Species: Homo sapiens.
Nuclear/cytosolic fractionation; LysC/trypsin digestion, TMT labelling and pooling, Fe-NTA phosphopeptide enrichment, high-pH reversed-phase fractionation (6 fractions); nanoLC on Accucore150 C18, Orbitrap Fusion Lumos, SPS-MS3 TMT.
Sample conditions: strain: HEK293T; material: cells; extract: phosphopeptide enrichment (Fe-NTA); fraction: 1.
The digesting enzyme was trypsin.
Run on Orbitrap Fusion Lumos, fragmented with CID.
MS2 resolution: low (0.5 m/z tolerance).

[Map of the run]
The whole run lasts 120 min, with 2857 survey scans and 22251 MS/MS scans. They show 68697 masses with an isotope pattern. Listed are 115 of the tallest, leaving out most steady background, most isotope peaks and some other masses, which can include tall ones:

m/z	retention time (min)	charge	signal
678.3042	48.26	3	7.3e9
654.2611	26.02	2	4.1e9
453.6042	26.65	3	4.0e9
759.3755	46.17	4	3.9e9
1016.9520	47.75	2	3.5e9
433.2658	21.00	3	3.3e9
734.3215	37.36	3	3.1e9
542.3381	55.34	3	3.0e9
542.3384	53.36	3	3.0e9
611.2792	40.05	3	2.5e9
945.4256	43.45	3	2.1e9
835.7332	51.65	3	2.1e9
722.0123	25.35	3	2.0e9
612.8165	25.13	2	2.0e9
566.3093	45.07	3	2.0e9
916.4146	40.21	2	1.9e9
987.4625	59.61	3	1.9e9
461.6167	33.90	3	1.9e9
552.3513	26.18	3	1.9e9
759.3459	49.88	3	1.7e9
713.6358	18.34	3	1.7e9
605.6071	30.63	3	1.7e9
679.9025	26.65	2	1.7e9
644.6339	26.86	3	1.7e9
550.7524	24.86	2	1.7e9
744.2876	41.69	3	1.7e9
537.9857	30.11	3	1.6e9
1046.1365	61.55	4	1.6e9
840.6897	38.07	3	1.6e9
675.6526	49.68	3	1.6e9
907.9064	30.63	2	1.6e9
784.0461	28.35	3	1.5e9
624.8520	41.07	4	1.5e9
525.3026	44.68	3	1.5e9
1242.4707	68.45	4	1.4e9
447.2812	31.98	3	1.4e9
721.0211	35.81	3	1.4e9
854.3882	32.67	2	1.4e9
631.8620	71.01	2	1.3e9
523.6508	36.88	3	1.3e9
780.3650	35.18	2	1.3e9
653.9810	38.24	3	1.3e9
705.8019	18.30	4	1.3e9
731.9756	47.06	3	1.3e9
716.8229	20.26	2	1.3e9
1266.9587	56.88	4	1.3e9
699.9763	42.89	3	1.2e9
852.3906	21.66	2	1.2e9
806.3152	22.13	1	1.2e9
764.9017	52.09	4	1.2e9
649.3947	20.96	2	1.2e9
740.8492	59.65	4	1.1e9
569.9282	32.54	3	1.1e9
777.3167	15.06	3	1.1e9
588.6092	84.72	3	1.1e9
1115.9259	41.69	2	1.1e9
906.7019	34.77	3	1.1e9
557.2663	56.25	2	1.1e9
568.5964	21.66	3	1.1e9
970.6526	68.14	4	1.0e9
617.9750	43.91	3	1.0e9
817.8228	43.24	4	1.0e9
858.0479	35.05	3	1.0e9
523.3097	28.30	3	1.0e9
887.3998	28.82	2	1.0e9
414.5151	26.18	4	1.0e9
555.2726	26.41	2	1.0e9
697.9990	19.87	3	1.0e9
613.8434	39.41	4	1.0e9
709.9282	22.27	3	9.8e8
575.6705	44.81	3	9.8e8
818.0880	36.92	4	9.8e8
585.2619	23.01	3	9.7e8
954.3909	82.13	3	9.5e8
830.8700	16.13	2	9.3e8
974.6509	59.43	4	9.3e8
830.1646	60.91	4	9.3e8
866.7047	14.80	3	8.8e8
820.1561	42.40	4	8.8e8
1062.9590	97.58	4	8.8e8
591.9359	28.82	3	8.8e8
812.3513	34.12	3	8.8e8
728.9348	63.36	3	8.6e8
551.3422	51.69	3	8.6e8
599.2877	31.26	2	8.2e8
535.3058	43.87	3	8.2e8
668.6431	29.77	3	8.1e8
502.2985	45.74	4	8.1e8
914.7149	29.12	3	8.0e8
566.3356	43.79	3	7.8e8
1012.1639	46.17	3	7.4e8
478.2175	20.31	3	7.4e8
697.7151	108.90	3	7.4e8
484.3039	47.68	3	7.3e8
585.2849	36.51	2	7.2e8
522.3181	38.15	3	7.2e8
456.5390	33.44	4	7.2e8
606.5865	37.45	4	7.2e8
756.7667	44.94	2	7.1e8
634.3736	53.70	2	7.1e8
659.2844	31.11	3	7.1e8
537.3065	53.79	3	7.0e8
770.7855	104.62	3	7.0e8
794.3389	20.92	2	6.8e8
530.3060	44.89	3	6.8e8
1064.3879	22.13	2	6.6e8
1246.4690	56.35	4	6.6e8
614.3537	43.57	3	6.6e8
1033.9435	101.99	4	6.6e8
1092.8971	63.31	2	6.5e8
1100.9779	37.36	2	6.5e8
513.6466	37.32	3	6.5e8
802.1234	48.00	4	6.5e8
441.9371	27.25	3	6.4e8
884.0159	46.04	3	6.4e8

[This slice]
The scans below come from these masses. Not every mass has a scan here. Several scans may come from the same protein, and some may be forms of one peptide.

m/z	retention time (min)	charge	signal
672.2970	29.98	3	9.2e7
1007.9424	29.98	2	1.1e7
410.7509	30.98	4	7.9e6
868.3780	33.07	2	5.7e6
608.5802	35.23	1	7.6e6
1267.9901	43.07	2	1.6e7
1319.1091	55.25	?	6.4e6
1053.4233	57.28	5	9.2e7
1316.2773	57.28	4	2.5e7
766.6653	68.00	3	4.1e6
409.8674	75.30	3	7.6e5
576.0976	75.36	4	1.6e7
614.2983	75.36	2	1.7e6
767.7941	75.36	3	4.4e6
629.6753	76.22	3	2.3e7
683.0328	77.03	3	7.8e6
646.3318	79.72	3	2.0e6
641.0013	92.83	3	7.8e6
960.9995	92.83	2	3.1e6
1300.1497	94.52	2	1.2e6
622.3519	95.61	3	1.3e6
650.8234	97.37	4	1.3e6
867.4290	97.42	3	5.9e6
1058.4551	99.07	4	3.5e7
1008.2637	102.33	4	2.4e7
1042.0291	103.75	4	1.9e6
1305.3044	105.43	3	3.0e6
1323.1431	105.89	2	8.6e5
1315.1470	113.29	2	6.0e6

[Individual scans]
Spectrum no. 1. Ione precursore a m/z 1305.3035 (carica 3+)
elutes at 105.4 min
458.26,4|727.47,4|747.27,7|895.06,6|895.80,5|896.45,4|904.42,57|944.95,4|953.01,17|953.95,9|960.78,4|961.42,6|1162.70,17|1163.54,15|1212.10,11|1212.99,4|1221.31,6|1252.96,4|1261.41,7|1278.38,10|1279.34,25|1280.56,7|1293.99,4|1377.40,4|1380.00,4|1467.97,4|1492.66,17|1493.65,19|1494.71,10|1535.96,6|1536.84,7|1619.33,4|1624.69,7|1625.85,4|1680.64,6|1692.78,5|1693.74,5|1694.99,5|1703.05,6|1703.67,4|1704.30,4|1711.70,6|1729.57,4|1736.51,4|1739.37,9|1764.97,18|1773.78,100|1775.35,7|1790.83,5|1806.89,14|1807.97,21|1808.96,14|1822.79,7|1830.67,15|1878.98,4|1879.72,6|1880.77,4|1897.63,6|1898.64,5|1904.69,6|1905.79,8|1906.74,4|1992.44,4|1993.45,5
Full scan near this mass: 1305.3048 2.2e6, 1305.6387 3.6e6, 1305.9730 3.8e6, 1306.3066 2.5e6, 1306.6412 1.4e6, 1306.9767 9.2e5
Peak identities:
- y13^2 or y14-98^2, 904.42
- y13, 1807.97
- b12+i, 1493.65
- b12, 1492.66
- y14^2, 953.01
- y18-98^2, 1162.70
- y13+i, 1808.96
- y14-98, 1806.89
- y18^2, 1212.10
- b10, 1278.38
- b5, 747.27
- b26^2, 1703.05
- y13-17, 1790.83
- b14-18, 1692.78
- y15-98^2, 960.78
- b2, 458.26
Proposed peptide: [+229.1629]-VEMGTSSQNDVDMSWIPQETLNQINK[+229.1629]AS[+79.9663]PR
Est. probability: 0.75
Alternatives: [+229.1629]-VEMGTSSQNDVDMSWIPQET[+79.9663]LNQINK[+229.1629]ASPR [0.10]

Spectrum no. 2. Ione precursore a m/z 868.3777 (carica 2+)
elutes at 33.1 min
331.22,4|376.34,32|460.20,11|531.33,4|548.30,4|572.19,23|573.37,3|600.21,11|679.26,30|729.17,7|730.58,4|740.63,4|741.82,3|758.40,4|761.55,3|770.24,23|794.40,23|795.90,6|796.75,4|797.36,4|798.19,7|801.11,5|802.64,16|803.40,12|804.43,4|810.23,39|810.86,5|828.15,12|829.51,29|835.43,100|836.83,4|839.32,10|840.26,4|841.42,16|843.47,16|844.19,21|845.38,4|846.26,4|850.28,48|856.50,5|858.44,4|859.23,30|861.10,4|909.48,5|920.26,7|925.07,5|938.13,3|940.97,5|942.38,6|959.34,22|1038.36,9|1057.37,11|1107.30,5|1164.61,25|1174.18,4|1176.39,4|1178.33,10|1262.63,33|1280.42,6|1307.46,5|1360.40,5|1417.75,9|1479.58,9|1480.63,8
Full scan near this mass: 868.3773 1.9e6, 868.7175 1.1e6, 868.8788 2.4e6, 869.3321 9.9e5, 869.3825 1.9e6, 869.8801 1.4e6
Peak identities:
- y1, 376.34
- y4, 679.26
- prec-18^2, 859.23
- y5, 794.40
- b7-98, 959.34
- b7, 1057.37
- b4-98, 600.21
- b2, 460.20
- y7, 1038.36
- b6, 942.38
- b10, 1360.40
- y10-98, 1307.46
- y6, 909.48
- b1, 331.22
- y3, 548.30
Proposed peptide: [+229.1629]-TEAS[+79.9663]EDDMGDK[+229.1629]
Est. probability: 0.99

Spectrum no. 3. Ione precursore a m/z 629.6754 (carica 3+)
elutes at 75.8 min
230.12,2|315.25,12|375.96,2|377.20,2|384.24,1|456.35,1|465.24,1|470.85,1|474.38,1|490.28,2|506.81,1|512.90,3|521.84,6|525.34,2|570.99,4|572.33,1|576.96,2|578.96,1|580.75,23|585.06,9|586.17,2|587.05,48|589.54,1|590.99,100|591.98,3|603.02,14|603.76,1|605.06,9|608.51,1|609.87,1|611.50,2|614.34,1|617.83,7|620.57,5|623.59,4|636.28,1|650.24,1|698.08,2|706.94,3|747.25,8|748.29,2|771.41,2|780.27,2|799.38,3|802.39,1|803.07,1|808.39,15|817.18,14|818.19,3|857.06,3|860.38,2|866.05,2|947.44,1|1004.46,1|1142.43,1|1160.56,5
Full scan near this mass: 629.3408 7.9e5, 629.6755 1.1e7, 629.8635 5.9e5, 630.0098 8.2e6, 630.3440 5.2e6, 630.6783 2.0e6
Peak identities:
- b9-98^2, 580.75
- b11-98^2, 808.39
- y3^2, 315.25
- b4 or y11-18^2, 747.25
- y8-98^2, 521.84
- b9-98, 1160.56
- y8^2, 570.99
- y11-98^2, 706.94
- b11^2, 857.06
- b5, 860.38
Proposed peptide: [+229.1629]-FIQELSGSS[+79.9663]PK[+229.1629]R
Est. probability: 0.85
Alternatives: [+229.1629]-FIQELSGS[+79.9663]SPK[+229.1629]R [0.10]

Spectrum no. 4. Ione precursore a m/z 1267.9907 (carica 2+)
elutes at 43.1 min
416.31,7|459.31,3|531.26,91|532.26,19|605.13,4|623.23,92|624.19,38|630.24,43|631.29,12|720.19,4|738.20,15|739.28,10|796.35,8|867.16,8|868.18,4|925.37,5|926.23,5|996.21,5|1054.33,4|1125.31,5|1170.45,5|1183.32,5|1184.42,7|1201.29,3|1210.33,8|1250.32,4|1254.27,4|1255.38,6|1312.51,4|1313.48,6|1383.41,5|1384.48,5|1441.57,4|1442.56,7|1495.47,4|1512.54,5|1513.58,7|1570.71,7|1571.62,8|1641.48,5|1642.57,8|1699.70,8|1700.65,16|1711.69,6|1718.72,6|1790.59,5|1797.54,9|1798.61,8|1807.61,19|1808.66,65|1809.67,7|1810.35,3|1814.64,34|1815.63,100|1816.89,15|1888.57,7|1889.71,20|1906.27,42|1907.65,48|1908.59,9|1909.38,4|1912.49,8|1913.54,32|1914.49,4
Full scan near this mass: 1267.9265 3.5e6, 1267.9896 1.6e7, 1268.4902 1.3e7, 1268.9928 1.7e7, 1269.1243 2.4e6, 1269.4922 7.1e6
Peak identities: -
Proposed peptide: none found

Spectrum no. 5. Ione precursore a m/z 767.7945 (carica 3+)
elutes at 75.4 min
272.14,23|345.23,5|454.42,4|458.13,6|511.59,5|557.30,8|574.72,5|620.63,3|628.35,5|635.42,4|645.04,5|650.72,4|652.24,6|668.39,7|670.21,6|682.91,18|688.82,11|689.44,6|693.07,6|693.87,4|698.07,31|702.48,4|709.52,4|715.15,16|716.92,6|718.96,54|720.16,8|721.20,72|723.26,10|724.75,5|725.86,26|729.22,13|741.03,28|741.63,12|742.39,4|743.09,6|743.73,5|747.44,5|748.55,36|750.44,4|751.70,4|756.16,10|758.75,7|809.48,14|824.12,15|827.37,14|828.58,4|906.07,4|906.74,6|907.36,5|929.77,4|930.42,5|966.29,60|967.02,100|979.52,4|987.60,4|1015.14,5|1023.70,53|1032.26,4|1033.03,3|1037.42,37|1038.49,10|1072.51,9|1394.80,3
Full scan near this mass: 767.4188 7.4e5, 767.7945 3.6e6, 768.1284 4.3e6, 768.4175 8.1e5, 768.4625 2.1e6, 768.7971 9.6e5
Peak identities:
- b12-98^2, 967.02
- b8, 1037.42
- b9^2, 698.07
- y2, 272.14
- y11-98^2, 824.12
- y5-98 or b6-18, 809.48
- b6, 827.37
- y8-18^2 or y8-17^2, 729.22
- y8-98^2 or b9-18^2, 688.82
- b5, 756.16
- b8+i, 1038.49
- b3, 557.30
- b2, 458.13
- b13-98^2, 1015.14
- b4, 628.35
- y5, 907.36
- b1, 345.23
- b9, 1394.80
Proposed peptide: [+229.1629]-DLVAQAPLK[+229.1629]PK[+229.1629]T[+79.9663]PR
Est. probability: 0.99

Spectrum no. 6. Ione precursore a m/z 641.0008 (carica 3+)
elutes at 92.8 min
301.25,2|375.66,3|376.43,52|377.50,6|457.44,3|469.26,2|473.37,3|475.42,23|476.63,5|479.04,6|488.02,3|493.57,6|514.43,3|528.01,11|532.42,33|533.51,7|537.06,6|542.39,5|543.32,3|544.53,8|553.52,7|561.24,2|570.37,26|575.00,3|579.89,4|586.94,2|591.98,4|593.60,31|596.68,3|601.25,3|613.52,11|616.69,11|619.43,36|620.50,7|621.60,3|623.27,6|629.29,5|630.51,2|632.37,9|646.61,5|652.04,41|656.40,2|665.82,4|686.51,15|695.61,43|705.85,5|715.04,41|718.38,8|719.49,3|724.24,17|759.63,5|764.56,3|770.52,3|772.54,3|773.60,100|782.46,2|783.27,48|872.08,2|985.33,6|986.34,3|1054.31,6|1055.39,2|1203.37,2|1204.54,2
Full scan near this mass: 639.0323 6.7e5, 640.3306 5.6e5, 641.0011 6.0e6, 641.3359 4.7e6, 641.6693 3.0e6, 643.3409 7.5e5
Peak identities:
- b13^2, 773.60
- y1, 376.43
- b11^2, 695.61
- b12-18^2, 715.04
- b10^2, 652.04
- y4, 619.43
- y3, 532.42
- b9-18^2, 593.60
- y2, 475.42
- b12^2 or b13-98^2, 724.24
- b11-18^2, 686.51
- b8-18^2, 528.01
- y3+i, 533.51
- y4+i, 620.50
- b9-98^2, 553.52
- y1+i, 377.50
- y3-18, 514.43
- b1, 301.25
Proposed peptide: [+229.1629]-APS[+79.9663]YSGLSMVSGVK[+229.1629]
Est. probability: 0.40
Alternatives: [+229.1629]-APSYS[+79.9663]GLSMVSGVK[+229.1629] [0.40]; [+229.1629]-APSY[+79.9663]SGLSMVSGVK[+229.1629] [0.10]; [+229.1629]-APSYSGLS[+79.9663]MVSGVK[+229.1629] [0.10]

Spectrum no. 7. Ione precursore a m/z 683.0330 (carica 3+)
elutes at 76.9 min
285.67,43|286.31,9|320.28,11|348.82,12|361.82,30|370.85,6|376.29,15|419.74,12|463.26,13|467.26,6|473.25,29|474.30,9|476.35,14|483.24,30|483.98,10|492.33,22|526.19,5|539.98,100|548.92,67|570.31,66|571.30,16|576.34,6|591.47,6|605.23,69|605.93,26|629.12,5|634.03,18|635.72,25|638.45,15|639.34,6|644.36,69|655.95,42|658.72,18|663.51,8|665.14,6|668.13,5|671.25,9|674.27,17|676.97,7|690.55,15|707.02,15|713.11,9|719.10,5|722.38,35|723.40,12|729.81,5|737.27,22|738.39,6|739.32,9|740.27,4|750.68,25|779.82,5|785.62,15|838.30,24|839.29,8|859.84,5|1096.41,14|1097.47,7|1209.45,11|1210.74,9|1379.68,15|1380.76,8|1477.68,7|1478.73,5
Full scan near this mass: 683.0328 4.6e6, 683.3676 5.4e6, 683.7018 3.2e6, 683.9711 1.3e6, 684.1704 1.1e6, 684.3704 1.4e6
Peak identities:
- b8-18^2, 539.98
- b9^2, 605.23
- b8^2, 548.92
- y3, 570.31
- y3^2, 285.67
- b10^2, 655.95
- b7-18^2, 483.24
- y2, 473.25
- y5, 838.30
- y4, 737.27
- b7^2, 492.33
- y3+i, 571.30
- b11-98^2, 690.55
- b11-98, 1379.68
- y1, 376.29
- b8, 1096.41
- y6^2, 476.35
- y5^2, 419.74
- b9, 1209.45
- y4-98^2, 320.28
- y7-98^2, 483.98
- y2+i, 474.30
- y5+i, 839.29
- b11-98+i, 1380.76
- b11, 1477.68
- b8+i, 1097.47
- prec-18^3, 676.97
- y5-98^2, 370.85
- y8^2, 576.34
- y4+i, 738.39
- b11+i, 1478.73
Proposed peptide: [+229.1629]-HLAESESLLTS[+79.9663]PPK[+229.1629]
Est. probability: 0.99

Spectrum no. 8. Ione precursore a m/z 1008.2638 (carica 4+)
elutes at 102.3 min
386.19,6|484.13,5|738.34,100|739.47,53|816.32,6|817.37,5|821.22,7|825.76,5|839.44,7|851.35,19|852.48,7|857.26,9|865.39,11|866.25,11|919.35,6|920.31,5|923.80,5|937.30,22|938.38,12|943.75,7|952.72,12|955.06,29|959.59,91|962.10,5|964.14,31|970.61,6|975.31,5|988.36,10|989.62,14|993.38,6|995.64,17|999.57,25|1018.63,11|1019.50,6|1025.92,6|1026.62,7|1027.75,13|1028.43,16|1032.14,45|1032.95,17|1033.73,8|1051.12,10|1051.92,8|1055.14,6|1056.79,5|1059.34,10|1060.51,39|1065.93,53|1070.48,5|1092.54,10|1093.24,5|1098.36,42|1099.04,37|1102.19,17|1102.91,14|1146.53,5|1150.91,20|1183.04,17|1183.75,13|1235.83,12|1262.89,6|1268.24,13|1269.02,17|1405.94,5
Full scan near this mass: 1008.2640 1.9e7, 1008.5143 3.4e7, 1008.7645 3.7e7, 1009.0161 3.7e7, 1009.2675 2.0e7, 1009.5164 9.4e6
Peak identities:
- y8, 738.34
- y8+i, 739.47
- y27^3, 1032.14
- b25^3, 1098.36
- b24^3, 1060.51
- b6, 937.30
- y9, 851.35
- y31^3, 1183.04
- y22^2, 1102.19
- b6+i, 938.38
- b11-98^2, 865.39
- y11, 1059.34
- y10, 988.36
- y9+i, 852.48
- b6-98, 839.44
- y10-18, 970.61
- b2-98, 386.19
- b6-18, 919.35
- y12, 1146.53
- b2, 484.13
Proposed peptide: [+229.1629]-SS[+79.9663]PQLDPLRK[+229.1629]S[+79.9663]PTMEQAVQTASAHLPAPAAVGR
Est. probability: 0.55
Alternatives: [+229.1629]-S[+79.9663]SPQLDPLRK[+229.1629]S[+79.9663]PTMEQAVQTASAHLPAPAAVGR [0.20]; anything else [0.25]

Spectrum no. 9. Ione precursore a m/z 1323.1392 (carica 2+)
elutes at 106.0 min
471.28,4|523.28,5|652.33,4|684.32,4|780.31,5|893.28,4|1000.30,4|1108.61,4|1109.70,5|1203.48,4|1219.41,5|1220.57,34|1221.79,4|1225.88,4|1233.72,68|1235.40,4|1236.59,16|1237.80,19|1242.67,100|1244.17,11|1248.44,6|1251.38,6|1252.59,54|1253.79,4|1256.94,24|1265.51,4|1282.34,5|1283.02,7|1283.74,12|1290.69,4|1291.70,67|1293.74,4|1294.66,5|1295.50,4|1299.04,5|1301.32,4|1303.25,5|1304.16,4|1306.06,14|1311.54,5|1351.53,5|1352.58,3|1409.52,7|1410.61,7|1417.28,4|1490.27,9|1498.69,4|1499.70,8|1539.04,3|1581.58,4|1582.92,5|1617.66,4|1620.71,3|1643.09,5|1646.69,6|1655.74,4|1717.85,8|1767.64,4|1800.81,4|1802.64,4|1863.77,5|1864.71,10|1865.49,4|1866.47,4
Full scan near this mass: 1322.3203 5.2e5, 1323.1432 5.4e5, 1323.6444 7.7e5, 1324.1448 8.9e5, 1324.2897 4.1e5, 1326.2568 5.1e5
Peak identities:
- y8, 1236.59
- b10+i, 1410.61
- b10, 1409.52
- y4, 780.31
- b9, 1294.66
- y13, 1863.77
- y2, 523.28
- y9, 1351.53
- b10-98, 1311.54
- y5, 893.28
- y10, 1498.69
- b7, 1000.30
- b9+i, 1295.50
- y3, 652.33
- y7, 1108.61
- b5-98, 684.32
- b3-98, 471.28
- b14-98, 1767.64
- y9+i, 1352.58
Proposed peptide: [+229.1629]-ATS[+79.9663]NVFAM[+15.9949]FDQSQIQEFK[+229.1629]
Est. probability: 0.60
Alternatives: [+229.1629]-AT[+79.9663]SNVFAM[+15.9949]FDQSQIQEFK[+229.1629] [0.30]

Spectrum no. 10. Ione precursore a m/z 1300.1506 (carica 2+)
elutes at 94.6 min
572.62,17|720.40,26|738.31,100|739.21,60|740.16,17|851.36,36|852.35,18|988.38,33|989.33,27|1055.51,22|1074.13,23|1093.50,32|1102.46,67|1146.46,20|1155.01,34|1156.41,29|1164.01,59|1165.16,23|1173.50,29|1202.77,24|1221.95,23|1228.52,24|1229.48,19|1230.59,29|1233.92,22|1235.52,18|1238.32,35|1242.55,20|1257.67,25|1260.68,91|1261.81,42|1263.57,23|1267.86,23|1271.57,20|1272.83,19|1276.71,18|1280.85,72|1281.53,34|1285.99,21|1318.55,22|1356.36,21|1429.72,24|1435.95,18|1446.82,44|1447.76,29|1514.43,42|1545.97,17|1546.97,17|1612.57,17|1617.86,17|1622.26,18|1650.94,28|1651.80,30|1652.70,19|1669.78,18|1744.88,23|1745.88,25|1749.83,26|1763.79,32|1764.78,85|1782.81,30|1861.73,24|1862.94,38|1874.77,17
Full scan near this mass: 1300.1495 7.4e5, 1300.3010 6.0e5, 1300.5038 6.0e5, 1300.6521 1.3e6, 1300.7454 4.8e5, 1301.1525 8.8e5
Peak identities:
- y8, 738.31
- y22^2, 1102.46
- y8+i, 739.21
- b22-98^2, 1164.01
- y15, 1446.82
- y9, 851.36
- b9, 1281.53
- y10, 988.38
- b15-98, 1763.79
- y15+i, 1447.76
- y10+i, 989.33
- y8-18, 720.40
- y18+i, 1745.88
- y15-17, 1429.72
- b15, 1861.73
- y18, 1744.88
- b9-18, 1263.57
- y14, 1318.55
- b8-98, 1055.51
- y12, 1146.46
- y9+i, 852.35
- y16+i, 1546.97
- y16, 1545.97
Proposed peptide: [+229.1629]-S[+79.9663]PTMEQAVQTASAHLPAPAAVGR
Est. probability: 0.70
Alternatives: [+229.1629]-SPT[+79.9663]MEQAVQTASAHLPAPAAVGR [0.20]

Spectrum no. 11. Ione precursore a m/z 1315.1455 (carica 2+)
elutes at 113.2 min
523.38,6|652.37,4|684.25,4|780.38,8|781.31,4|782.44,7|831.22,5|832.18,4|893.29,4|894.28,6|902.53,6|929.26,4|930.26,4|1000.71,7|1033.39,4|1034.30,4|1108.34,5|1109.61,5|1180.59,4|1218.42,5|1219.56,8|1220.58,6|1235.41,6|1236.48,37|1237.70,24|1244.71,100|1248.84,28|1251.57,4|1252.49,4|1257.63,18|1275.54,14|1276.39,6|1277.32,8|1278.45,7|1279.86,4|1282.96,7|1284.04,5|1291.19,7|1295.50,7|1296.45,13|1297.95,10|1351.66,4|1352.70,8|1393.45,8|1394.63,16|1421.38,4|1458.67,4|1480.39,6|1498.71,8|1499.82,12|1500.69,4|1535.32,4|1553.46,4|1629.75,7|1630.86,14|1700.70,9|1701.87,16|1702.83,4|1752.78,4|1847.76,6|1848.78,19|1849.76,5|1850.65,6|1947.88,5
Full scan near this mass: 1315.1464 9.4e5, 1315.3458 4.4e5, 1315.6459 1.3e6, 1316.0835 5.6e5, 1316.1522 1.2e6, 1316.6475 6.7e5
Peak identities:
- y8, 1236.48
- y12, 1700.70
- y4, 780.38
- b10, 1393.45
- y10, 1498.71
- y8-17, 1219.56
- y11, 1629.75
- b5, 782.44
- b10-98, 1295.50
- y13, 1847.76
- b7-98, 902.53
- y2, 523.38
- y8-17+i, 1220.58
- b6-98, 831.22
- b8-98, 1033.39
- y9, 1351.66
- y5, 893.29
- b6, 929.26
- y4+i, 781.31
- y3, 652.37
- b5-98, 684.25
- b9-98, 1180.59
Proposed peptide: [+229.1629]-ATS[+79.9663]NVFAMFDQSQIQEFK[+229.1629]
Est. probability: 0.65
Alternatives: [+229.1629]-AT[+79.9663]SNVFAMFDQSQIQEFK[+229.1629] [0.30]

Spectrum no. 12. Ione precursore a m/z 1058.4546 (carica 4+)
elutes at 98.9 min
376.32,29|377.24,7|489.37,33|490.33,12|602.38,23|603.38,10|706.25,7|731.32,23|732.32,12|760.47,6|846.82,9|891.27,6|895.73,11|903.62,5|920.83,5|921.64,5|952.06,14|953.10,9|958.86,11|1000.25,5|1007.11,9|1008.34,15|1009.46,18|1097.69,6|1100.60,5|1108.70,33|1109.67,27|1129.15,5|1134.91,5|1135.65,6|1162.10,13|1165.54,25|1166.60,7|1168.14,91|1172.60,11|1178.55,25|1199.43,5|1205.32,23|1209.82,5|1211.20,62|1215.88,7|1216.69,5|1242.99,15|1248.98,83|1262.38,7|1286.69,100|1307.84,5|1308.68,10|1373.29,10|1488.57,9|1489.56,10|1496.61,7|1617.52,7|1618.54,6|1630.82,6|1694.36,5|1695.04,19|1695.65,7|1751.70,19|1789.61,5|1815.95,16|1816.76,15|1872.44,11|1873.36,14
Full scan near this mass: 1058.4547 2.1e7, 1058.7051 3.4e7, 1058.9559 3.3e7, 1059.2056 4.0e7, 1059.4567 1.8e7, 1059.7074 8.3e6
Peak identities: -
Proposed peptide: unknown

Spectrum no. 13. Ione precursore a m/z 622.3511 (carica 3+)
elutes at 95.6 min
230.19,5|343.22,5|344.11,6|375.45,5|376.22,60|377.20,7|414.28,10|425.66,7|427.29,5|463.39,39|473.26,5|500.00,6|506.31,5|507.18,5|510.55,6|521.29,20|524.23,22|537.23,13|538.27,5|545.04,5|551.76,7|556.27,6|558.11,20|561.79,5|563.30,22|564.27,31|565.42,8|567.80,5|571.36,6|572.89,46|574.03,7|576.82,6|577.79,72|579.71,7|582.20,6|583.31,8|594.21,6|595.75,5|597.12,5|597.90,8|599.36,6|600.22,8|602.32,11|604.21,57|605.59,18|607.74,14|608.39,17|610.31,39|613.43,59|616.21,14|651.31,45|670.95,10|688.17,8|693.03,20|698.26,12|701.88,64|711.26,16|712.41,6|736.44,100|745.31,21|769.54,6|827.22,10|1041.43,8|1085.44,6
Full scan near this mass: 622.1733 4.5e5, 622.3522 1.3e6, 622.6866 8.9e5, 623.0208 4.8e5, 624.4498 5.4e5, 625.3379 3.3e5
Peak identities:
- b12-18^2, 736.44
- b9^2, 577.79
- b11^2, 701.88
- y1, 376.22
- b10^2, 651.31
- y2, 463.39
- y3, 564.27
- b12^2, 745.31
- b11-18^2, 693.03
- b8^2, 521.29
- y4, 711.26
- b5, 698.26
- b6, 827.22
- b6^2, 414.28
- y3+i, 565.42
- b8, 1041.43
- y1+i, 377.20
- b4-17, 582.20
- b4, 599.36
- y4+i, 712.41
Proposed peptide: [+229.1629]-GNPTVEVDLFTSK[+229.1629]
Est. probability: 0.99

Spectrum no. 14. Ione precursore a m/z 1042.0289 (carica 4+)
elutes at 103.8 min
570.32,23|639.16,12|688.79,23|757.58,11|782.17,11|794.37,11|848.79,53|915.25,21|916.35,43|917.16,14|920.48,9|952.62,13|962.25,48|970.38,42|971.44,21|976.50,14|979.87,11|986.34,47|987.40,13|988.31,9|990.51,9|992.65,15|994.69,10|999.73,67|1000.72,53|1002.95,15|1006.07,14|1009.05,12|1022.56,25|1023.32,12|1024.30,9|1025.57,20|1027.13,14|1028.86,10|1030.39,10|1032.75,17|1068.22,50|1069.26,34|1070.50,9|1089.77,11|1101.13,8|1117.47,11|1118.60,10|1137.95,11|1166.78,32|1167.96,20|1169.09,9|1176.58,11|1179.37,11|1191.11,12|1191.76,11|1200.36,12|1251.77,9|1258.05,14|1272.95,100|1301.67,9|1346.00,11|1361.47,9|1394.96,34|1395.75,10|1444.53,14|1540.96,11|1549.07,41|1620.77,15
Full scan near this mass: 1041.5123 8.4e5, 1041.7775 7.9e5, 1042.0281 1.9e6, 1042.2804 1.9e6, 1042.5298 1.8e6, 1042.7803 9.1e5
Peak identities:
- b22^2, 1272.95
- b22^3, 848.79
- y10, 1068.22
- b25^3, 962.25
- b8, 986.34
- b16^2, 916.35
- y10-98, 970.38
- b27^2, 1549.07
- y25^2, 1394.96
- y10+i, 1069.26
- y6, 570.32
- y15, 1620.77
- y26^2, 1444.53
- y18^2, 1006.07
- b8+i, 987.40
- y27^3, 1009.05
- b21^2, 1191.11
- y25-98^2, 1346.00
- b14^2, 782.17
- y23^2, 1301.67
Proposed peptide: [+229.1629]-DSQNGAIAPGHVSVIRPPQNLYPENIVPSFS[+79.9663]PGPSGR via the M+1 peak
Est. probability: 0.90
Alternatives: [+229.1629]-DSQNGAIAPGHVSVIRPPQNLYPENIVPS[+79.9663]FSPGPSGR via the M+1 peak [0.05]

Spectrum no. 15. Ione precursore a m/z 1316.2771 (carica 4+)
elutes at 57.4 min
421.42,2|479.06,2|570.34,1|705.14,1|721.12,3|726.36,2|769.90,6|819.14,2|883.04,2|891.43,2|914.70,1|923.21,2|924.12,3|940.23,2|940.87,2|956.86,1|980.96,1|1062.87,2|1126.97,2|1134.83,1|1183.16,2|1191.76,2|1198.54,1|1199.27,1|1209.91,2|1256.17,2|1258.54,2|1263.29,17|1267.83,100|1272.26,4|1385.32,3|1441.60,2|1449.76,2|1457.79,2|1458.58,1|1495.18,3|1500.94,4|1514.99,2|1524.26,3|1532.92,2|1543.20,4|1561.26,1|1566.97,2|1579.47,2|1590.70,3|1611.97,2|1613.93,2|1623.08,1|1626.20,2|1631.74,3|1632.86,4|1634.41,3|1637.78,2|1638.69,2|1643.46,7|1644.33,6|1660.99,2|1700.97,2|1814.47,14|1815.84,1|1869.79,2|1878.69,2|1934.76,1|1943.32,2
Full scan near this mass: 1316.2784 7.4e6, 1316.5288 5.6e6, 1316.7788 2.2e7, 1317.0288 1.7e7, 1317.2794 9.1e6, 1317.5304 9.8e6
Peak identities:
- b18-98^2, 1263.29
- b10-98^2, 769.90
- y32^3, 1500.94
- y20^2, 1385.32
- y31^3, 1457.79
- y17^2, 1191.76
- b16^2, 1183.16
- y5^2, 421.42
- y6^2, 479.06
Proposed peptide: [+229.1629]-S[+79.9663]AAGS[+79.9663]EK[+229.1629]EEEPEDEEEEEEEEEYDEEEEEEDDDRPPK[+229.1629]
Est. probability: 0.99

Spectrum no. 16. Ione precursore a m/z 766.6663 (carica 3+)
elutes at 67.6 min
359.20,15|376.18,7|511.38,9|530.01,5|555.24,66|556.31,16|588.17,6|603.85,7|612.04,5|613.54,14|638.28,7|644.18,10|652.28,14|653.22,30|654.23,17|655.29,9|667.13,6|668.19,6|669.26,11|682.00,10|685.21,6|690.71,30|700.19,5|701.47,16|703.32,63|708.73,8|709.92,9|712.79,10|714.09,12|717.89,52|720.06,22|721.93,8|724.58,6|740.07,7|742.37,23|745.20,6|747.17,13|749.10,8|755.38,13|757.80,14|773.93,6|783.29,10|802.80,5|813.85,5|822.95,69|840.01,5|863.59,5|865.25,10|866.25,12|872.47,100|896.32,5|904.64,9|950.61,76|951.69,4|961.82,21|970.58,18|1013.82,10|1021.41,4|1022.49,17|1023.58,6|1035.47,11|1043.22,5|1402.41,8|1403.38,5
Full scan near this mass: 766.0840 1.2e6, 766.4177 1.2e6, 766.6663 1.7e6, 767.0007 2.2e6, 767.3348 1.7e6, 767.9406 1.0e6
Peak identities:
- b13^2, 872.47
- b12^2, 822.95
- y5, 555.24
- b10-98^2, 653.22
- b15^2, 970.58
- y5+i, 556.31
- y3, 359.20
- y13^2, 757.80
- y7, 783.29
- b17-98^2, 1013.82
- b9^2, 644.18
- b10, 1402.41
- b12-98^2, 773.93
- b10+i, 1403.38
- b12-18^2, 813.85
- b7, 1043.22
Proposed peptide: [+229.1629]-GDSES[+79.9663]EEDEDLEVPVPSR
Est. probability: 0.45
Alternatives: [+229.1629]-GDS[+79.9663]ESEEDEDLEVPVPSR [0.40]

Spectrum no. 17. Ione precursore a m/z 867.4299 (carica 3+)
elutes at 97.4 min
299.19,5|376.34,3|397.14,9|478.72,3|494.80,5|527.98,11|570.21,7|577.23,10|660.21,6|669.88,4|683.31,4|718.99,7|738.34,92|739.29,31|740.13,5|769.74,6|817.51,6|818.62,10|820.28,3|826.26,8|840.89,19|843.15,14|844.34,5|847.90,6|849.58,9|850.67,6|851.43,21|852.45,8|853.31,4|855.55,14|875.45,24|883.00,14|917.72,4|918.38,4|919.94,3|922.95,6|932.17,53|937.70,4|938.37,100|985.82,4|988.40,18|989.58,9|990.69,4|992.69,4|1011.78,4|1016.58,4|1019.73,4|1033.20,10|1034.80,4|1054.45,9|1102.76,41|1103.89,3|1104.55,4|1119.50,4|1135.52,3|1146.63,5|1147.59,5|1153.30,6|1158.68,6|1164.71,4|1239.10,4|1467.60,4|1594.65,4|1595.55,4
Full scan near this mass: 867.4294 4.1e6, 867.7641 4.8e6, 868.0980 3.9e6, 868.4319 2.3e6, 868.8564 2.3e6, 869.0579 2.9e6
Peak identities:
- y19^2, 938.37
- y8, 738.34
- b15^2, 932.17
- y8+i, 739.29
- b14^2, 875.45
- y9, 851.43
- y10, 988.40
- b5, 855.55
- b15-98^2, 883.00
- b3-18 or b8^2, 577.23
- b7, 1054.45
- b2-17, 397.14
- y10+i, 989.58
- y9+i, 852.45
- b14-98^2, 826.26
- y6, 570.21
- b8, 1153.30
- b15-18^2, 922.95
- y10^2, 494.80
- y12, 1146.63
- b22-98^2, 1164.71
- b13-18, 1594.65
- b13-18+i, 1595.55
Proposed peptide: [+229.1629]-SPT[+79.9663]MEQAVQ[+0.9840]TASAHLPAPAAVGR
Est. probability: 0.90

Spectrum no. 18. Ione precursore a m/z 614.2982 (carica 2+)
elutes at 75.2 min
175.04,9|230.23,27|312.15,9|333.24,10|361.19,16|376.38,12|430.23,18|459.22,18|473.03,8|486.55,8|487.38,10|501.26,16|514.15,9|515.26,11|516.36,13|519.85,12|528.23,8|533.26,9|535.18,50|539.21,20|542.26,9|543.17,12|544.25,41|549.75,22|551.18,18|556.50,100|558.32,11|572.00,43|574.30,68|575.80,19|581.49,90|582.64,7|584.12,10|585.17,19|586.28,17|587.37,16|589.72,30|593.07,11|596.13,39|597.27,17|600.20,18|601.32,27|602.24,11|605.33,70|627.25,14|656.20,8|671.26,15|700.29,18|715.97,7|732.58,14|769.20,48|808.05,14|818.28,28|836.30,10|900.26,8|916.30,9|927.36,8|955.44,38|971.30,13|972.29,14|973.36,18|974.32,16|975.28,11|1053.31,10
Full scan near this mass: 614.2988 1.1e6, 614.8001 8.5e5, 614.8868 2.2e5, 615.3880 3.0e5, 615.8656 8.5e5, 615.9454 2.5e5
Peak identities:
- prec-18^2, 605.33
- b4 or y6-98, 769.20
- y4, 572.00
- b6-98, 955.44
- b5-98, 818.28
- y3, 459.22
- b2-98, 430.23
- y5, 700.29
- b1, 361.19
- b4-98, 671.26
- b3-98, 558.32
- b6, 1053.31
- a1, 333.24
- b5, 916.30
- y1, 175.04
- y2, 312.15
- b3, 656.20
- b2, 528.23
Proposed peptide: [+229.1629]-MS[+79.9663]QLFHR
Est. probability: 0.99

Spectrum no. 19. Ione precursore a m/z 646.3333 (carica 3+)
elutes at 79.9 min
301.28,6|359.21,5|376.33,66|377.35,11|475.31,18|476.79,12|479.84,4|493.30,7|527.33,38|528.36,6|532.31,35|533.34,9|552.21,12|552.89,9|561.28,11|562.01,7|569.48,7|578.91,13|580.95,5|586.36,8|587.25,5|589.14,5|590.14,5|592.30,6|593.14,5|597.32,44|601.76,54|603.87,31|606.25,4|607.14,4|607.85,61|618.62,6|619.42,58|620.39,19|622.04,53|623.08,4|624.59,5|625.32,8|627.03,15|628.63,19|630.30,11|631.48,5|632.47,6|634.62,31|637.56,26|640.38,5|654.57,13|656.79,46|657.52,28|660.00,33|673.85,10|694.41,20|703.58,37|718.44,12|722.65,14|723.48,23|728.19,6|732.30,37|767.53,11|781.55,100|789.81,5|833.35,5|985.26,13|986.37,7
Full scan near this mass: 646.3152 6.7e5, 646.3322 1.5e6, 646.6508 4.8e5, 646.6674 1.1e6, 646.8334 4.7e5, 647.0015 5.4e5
Peak identities:
- b13^2, 781.55
- y1, 376.33
- y4, 619.42
- b12^2 or b13-98^2, 732.30
- b11^2, 703.58
- y3, 532.31
- b10^2, 660.00
- b11-18^2, 694.41
- y4+i, 620.39
- y2, 475.31
- b11-98^2, 654.57
- b7, 985.26
- y5, 718.44
- y7^2, 476.79
- b4-98, 630.30
- b9-98^2, 561.28
- y1+i, 377.35
- y9-18^2, 552.89
- b7^2, 493.30
- b7+i, 986.37
- b4, 728.19
- b1, 301.28
- b4-98+i, 631.48
Proposed peptide: [+229.1629]-APS[+79.9663]YSGLSM[+15.9949]VSGVK[+229.1629]
Est. probability: 0.65
Alternatives: [+229.1629]-APSYS[+79.9663]GLSM[+15.9949]VSGVK[+229.1629] [0.30]

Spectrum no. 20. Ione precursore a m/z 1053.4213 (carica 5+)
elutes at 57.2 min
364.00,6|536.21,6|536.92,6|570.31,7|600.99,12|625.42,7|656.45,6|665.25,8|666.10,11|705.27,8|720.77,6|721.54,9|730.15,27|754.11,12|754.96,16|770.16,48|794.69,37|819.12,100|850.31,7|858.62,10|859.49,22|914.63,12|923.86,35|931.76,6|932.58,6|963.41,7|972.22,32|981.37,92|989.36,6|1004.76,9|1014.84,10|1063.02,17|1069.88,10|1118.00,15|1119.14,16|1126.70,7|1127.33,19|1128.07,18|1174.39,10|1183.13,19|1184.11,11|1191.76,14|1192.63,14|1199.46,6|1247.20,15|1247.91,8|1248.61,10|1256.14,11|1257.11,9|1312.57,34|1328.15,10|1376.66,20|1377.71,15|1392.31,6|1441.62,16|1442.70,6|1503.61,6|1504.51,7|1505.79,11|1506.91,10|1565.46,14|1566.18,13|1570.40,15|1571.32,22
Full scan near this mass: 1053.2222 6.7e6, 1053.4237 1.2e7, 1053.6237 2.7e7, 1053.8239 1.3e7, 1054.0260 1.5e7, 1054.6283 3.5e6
Peak identities:
- b10^2, 819.12
- y14^2, 981.37
- b10-98^2, 770.16
- y11^2, 794.69
- y20^3 or y13^2, 923.86
- y10^2, 730.15
- b16^2, 1183.13
- b22^2, 1570.40
- y17^2, 1191.76
- y8^2, 600.99
- y18^2, 1256.14
- b21^2, 1505.79
- b15-98^2, 1069.88
- b5-98 or y9^2, 665.25
- b9-98^2, 705.27
- y3, 570.31
- b7^2, 625.42
- y7^2, 536.21
- b20-98^2, 1392.31
- b13^2, 989.36
- b12^2, 931.76
- y4^2, 364.00
Proposed peptide: [+229.1629]-S[+79.9663]AAGS[+79.9663]EK[+229.1629]EEEPEDEEEEEEEEEYDEEEEEEDDDRPPK[+229.1629] via the M+1 peak
Est. probability: 0.99

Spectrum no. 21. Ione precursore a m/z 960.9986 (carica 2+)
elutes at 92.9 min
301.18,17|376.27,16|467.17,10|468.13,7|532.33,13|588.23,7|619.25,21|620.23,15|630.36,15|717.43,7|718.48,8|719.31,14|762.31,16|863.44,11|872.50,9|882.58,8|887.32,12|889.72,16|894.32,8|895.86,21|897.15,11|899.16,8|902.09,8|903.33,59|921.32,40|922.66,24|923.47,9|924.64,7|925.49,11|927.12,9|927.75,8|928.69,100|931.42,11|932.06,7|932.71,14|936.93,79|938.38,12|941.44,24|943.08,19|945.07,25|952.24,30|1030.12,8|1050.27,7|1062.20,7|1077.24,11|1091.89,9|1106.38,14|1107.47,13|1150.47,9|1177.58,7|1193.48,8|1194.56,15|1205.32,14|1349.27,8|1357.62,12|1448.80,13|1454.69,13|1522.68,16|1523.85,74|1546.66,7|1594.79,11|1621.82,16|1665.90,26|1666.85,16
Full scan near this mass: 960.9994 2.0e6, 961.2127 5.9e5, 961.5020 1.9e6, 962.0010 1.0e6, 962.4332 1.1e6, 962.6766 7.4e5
Peak identities:
- y7, 936.93
- y12, 1523.85
- prec-18^2, 952.24
- y4, 619.25
- b1, 301.18
- y12^2 or y13-98^2, 762.31
- y13-98, 1522.68
- y1, 376.27
- b4-98, 630.36
- y3, 532.33
- b7-98, 887.32
- b3-98, 467.17
- b6, 872.50
- y5, 718.48
- y10, 1193.48
- b5-98, 717.43
- y10-18^2, 588.23
Proposed peptide: [+229.1629]-APS[+79.9663]YSGLSMVSGVK[+229.1629]
Est. probability: 0.70
Alternatives: [+229.1629]-APSYS[+79.9663]GLSMVSGVK[+229.1629] [0.25]

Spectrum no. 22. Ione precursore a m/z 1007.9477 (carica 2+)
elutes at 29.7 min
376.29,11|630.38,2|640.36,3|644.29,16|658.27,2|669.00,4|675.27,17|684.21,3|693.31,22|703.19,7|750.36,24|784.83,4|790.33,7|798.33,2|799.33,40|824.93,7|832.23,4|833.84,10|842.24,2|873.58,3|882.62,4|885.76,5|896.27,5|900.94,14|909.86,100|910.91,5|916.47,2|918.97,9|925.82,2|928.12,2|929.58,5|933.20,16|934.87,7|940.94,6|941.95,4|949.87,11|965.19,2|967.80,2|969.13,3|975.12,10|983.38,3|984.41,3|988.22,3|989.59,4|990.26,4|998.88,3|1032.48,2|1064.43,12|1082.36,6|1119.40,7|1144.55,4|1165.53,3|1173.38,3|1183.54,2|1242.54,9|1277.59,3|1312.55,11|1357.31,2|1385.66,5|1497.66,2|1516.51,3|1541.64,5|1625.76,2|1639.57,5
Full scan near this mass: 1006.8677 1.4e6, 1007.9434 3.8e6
Peak identities:
- y8, 933.20
- b9-18, 1064.43
- b11, 1312.55
- y10, 1119.40
- y6, 703.19
- b9, 1082.36
- b7, 896.27
- y7, 832.23
- b10-18, 1165.53
- b5-18, 640.36
- prec-18^2, 998.88
- y11-17, 1173.38
- b9-98, 984.41
- b8, 983.38
- b8-18, 965.19
- b13, 1497.66
- b7-98, 798.33
- a5, 630.38
- y9, 1032.48
- b5, 658.27
- y12, 1357.31
- b14, 1625.76
- b10, 1183.54
Proposed peptide: [+229.1629]-GQGSVS[+79.9663]ASVTEGQQNEQ
Est. probability: 0.80
Alternatives: [+229.1629]-GQGS[+79.9663]VSASVTEGQQNEQ [0.15]

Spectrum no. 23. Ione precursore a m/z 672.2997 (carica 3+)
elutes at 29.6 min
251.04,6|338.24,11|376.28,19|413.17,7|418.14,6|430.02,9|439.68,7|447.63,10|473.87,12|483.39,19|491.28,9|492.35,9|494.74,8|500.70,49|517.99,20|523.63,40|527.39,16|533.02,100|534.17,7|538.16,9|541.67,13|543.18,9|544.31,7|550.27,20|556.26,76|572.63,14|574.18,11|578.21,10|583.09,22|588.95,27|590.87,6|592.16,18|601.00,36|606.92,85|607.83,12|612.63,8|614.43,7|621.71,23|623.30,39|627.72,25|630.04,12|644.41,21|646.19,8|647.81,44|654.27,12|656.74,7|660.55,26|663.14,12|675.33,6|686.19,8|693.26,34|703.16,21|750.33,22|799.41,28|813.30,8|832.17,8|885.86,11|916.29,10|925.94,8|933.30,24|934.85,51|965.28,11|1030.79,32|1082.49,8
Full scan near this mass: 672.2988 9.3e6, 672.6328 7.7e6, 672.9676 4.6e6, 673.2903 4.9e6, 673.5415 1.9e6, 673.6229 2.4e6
Peak identities:
- b16^2, 934.85
- b11-18^2, 647.81
- y8, 933.30
- y6, 703.16
- y4, 517.99
- b10^2, 592.16
- b9^2, 541.67
- b8-18, 965.28
- b16-98^2, 885.86
- b8^2, 492.35
- b10-98^2, 543.18
- b9, 1082.49
- y5, 646.19
- b14^2, 813.30
- y7, 832.17
- b16-18^2, 925.94
- y6-17, 686.19
- b11^2, 656.74
- b6^2, 413.17
Proposed peptide: [+229.1629]-GQGS[+79.9663]VSASVTEGQQNEQ
Est. probability: 0.45
Alternatives: [+229.1629]-GQGSVS[+79.9663]ASVTEGQQNEQ [0.40]; anything else [0.15]

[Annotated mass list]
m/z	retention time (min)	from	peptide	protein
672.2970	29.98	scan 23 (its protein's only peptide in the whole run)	[+229.1629]-GQGS[+79.9663]VSASVTEGQQNEQ (site uncertain)	SEC13 (rests on one peptide)
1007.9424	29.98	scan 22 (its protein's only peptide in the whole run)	[+229.1629]-GQGSVS[+79.9663]ASVTEGQQNEQ (site uncertain)	SEC13 (rests on one peptide)
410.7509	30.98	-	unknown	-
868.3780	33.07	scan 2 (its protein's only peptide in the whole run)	[+229.1629]-TEAS[+79.9663]EDDMGDK[+229.1629]	REEP2 (rests on one peptide)
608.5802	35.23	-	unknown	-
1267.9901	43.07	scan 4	unknown	-
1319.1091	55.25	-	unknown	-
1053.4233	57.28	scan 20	[+229.1629]-S[+79.9663]AAGS[+79.9663]EK[+229.1629]EEEPEDEEEEEEEEEYDEEEEEEDDDRPPK[+229.1629] via the M+1 peak	SUPT5H
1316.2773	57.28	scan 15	[+229.1629]-S[+79.9663]AAGS[+79.9663]EK[+229.1629]EEEPEDEEEEEEEEEYDEEEEEEDDDRPPK[+229.1629]	SUPT5H
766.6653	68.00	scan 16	[+229.1629]-GDSES[+79.9663]EEDEDLEVPVPSR (site uncertain)	PRKAR2A
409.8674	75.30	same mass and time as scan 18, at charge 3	[+229.1629]-MS[+79.9663]QLFHR	TRIP12
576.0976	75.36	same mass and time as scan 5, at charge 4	[+229.1629]-DLVAQAPLK[+229.1629]PK[+229.1629]T[+79.9663]PR	MTA2
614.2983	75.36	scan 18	[+229.1629]-MS[+79.9663]QLFHR	TRIP12
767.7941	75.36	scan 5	[+229.1629]-DLVAQAPLK[+229.1629]PK[+229.1629]T[+79.9663]PR	MTA2
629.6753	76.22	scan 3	[+229.1629]-FIQELSGSS[+79.9663]PK[+229.1629]R (site uncertain)	TFAP4
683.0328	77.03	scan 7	[+229.1629]-HLAESESLLTS[+79.9663]PPK[+229.1629]	TRIP12
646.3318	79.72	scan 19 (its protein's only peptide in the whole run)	[+229.1629]-APS[+79.9663]YSGLSM[+15.9949]VSGVK[+229.1629] (site uncertain)	SPAST (rests on one peptide)
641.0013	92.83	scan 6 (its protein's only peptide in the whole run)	[+229.1629]-APS[+79.9663]YSGLSMVSGVK[+229.1629] (site uncertain)	SPAST (rests on one peptide)
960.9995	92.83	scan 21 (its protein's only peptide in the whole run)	[+229.1629]-APS[+79.9663]YSGLSMVSGVK[+229.1629] (site uncertain)	SPAST (rests on one peptide)
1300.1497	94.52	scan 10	[+229.1629]-S[+79.9663]PTMEQAVQTASAHLPAPAAVGR (site uncertain)	LSM14A
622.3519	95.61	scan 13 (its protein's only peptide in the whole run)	[+229.1629]-GNPTVEVDLFTSK[+229.1629]	ENO1 (rests on one peptide)
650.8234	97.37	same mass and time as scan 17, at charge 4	[+229.1629]-SPT[+79.9663]MEQAVQ[+0.9840]TASAHLPAPAAVGR	LSM14A
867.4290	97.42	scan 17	[+229.1629]-SPT[+79.9663]MEQAVQ[+0.9840]TASAHLPAPAAVGR	LSM14A
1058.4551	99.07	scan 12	unknown	-
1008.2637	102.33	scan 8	[+229.1629]-SS[+79.9663]PQLDPLRK[+229.1629]S[+79.9663]PTMEQAVQTASAHLPAPAAVGR (uncertain)	LSM14A, if the peptide is right
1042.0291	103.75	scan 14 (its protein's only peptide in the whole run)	[+229.1629]-DSQNGAIAPGHVSVIRPPQNLYPENIVPSFS[+79.9663]PGPSGR via the M+1 peak (site uncertain)	TRAFD1 (rests on one peptide)
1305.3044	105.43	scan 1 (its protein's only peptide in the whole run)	[+229.1629]-VEMGTSSQNDVDMSWIPQETLNQINK[+229.1629]AS[+79.9663]PR (site uncertain)	SSR1 (rests on one peptide)
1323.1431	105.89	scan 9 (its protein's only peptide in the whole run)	[+229.1629]-ATS[+79.9663]NVFAM[+15.9949]FDQSQIQEFK[+229.1629] (site uncertain)	MYL9 (or a close relative) (rests on one peptide)
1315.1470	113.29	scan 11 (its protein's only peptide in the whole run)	[+229.1629]-ATS[+79.9663]NVFAMFDQSQIQEFK[+229.1629] (site uncertain)	MYL9 (or a close relative) (rests on one peptide)

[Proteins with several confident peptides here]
- Scans 7 and 18: 2 peptides of E3 ubiquitin-protein ligase TRIP12 (TRIP12, Q14669). These scans cover residues 423-429 and 932-945 of its 1992 residues.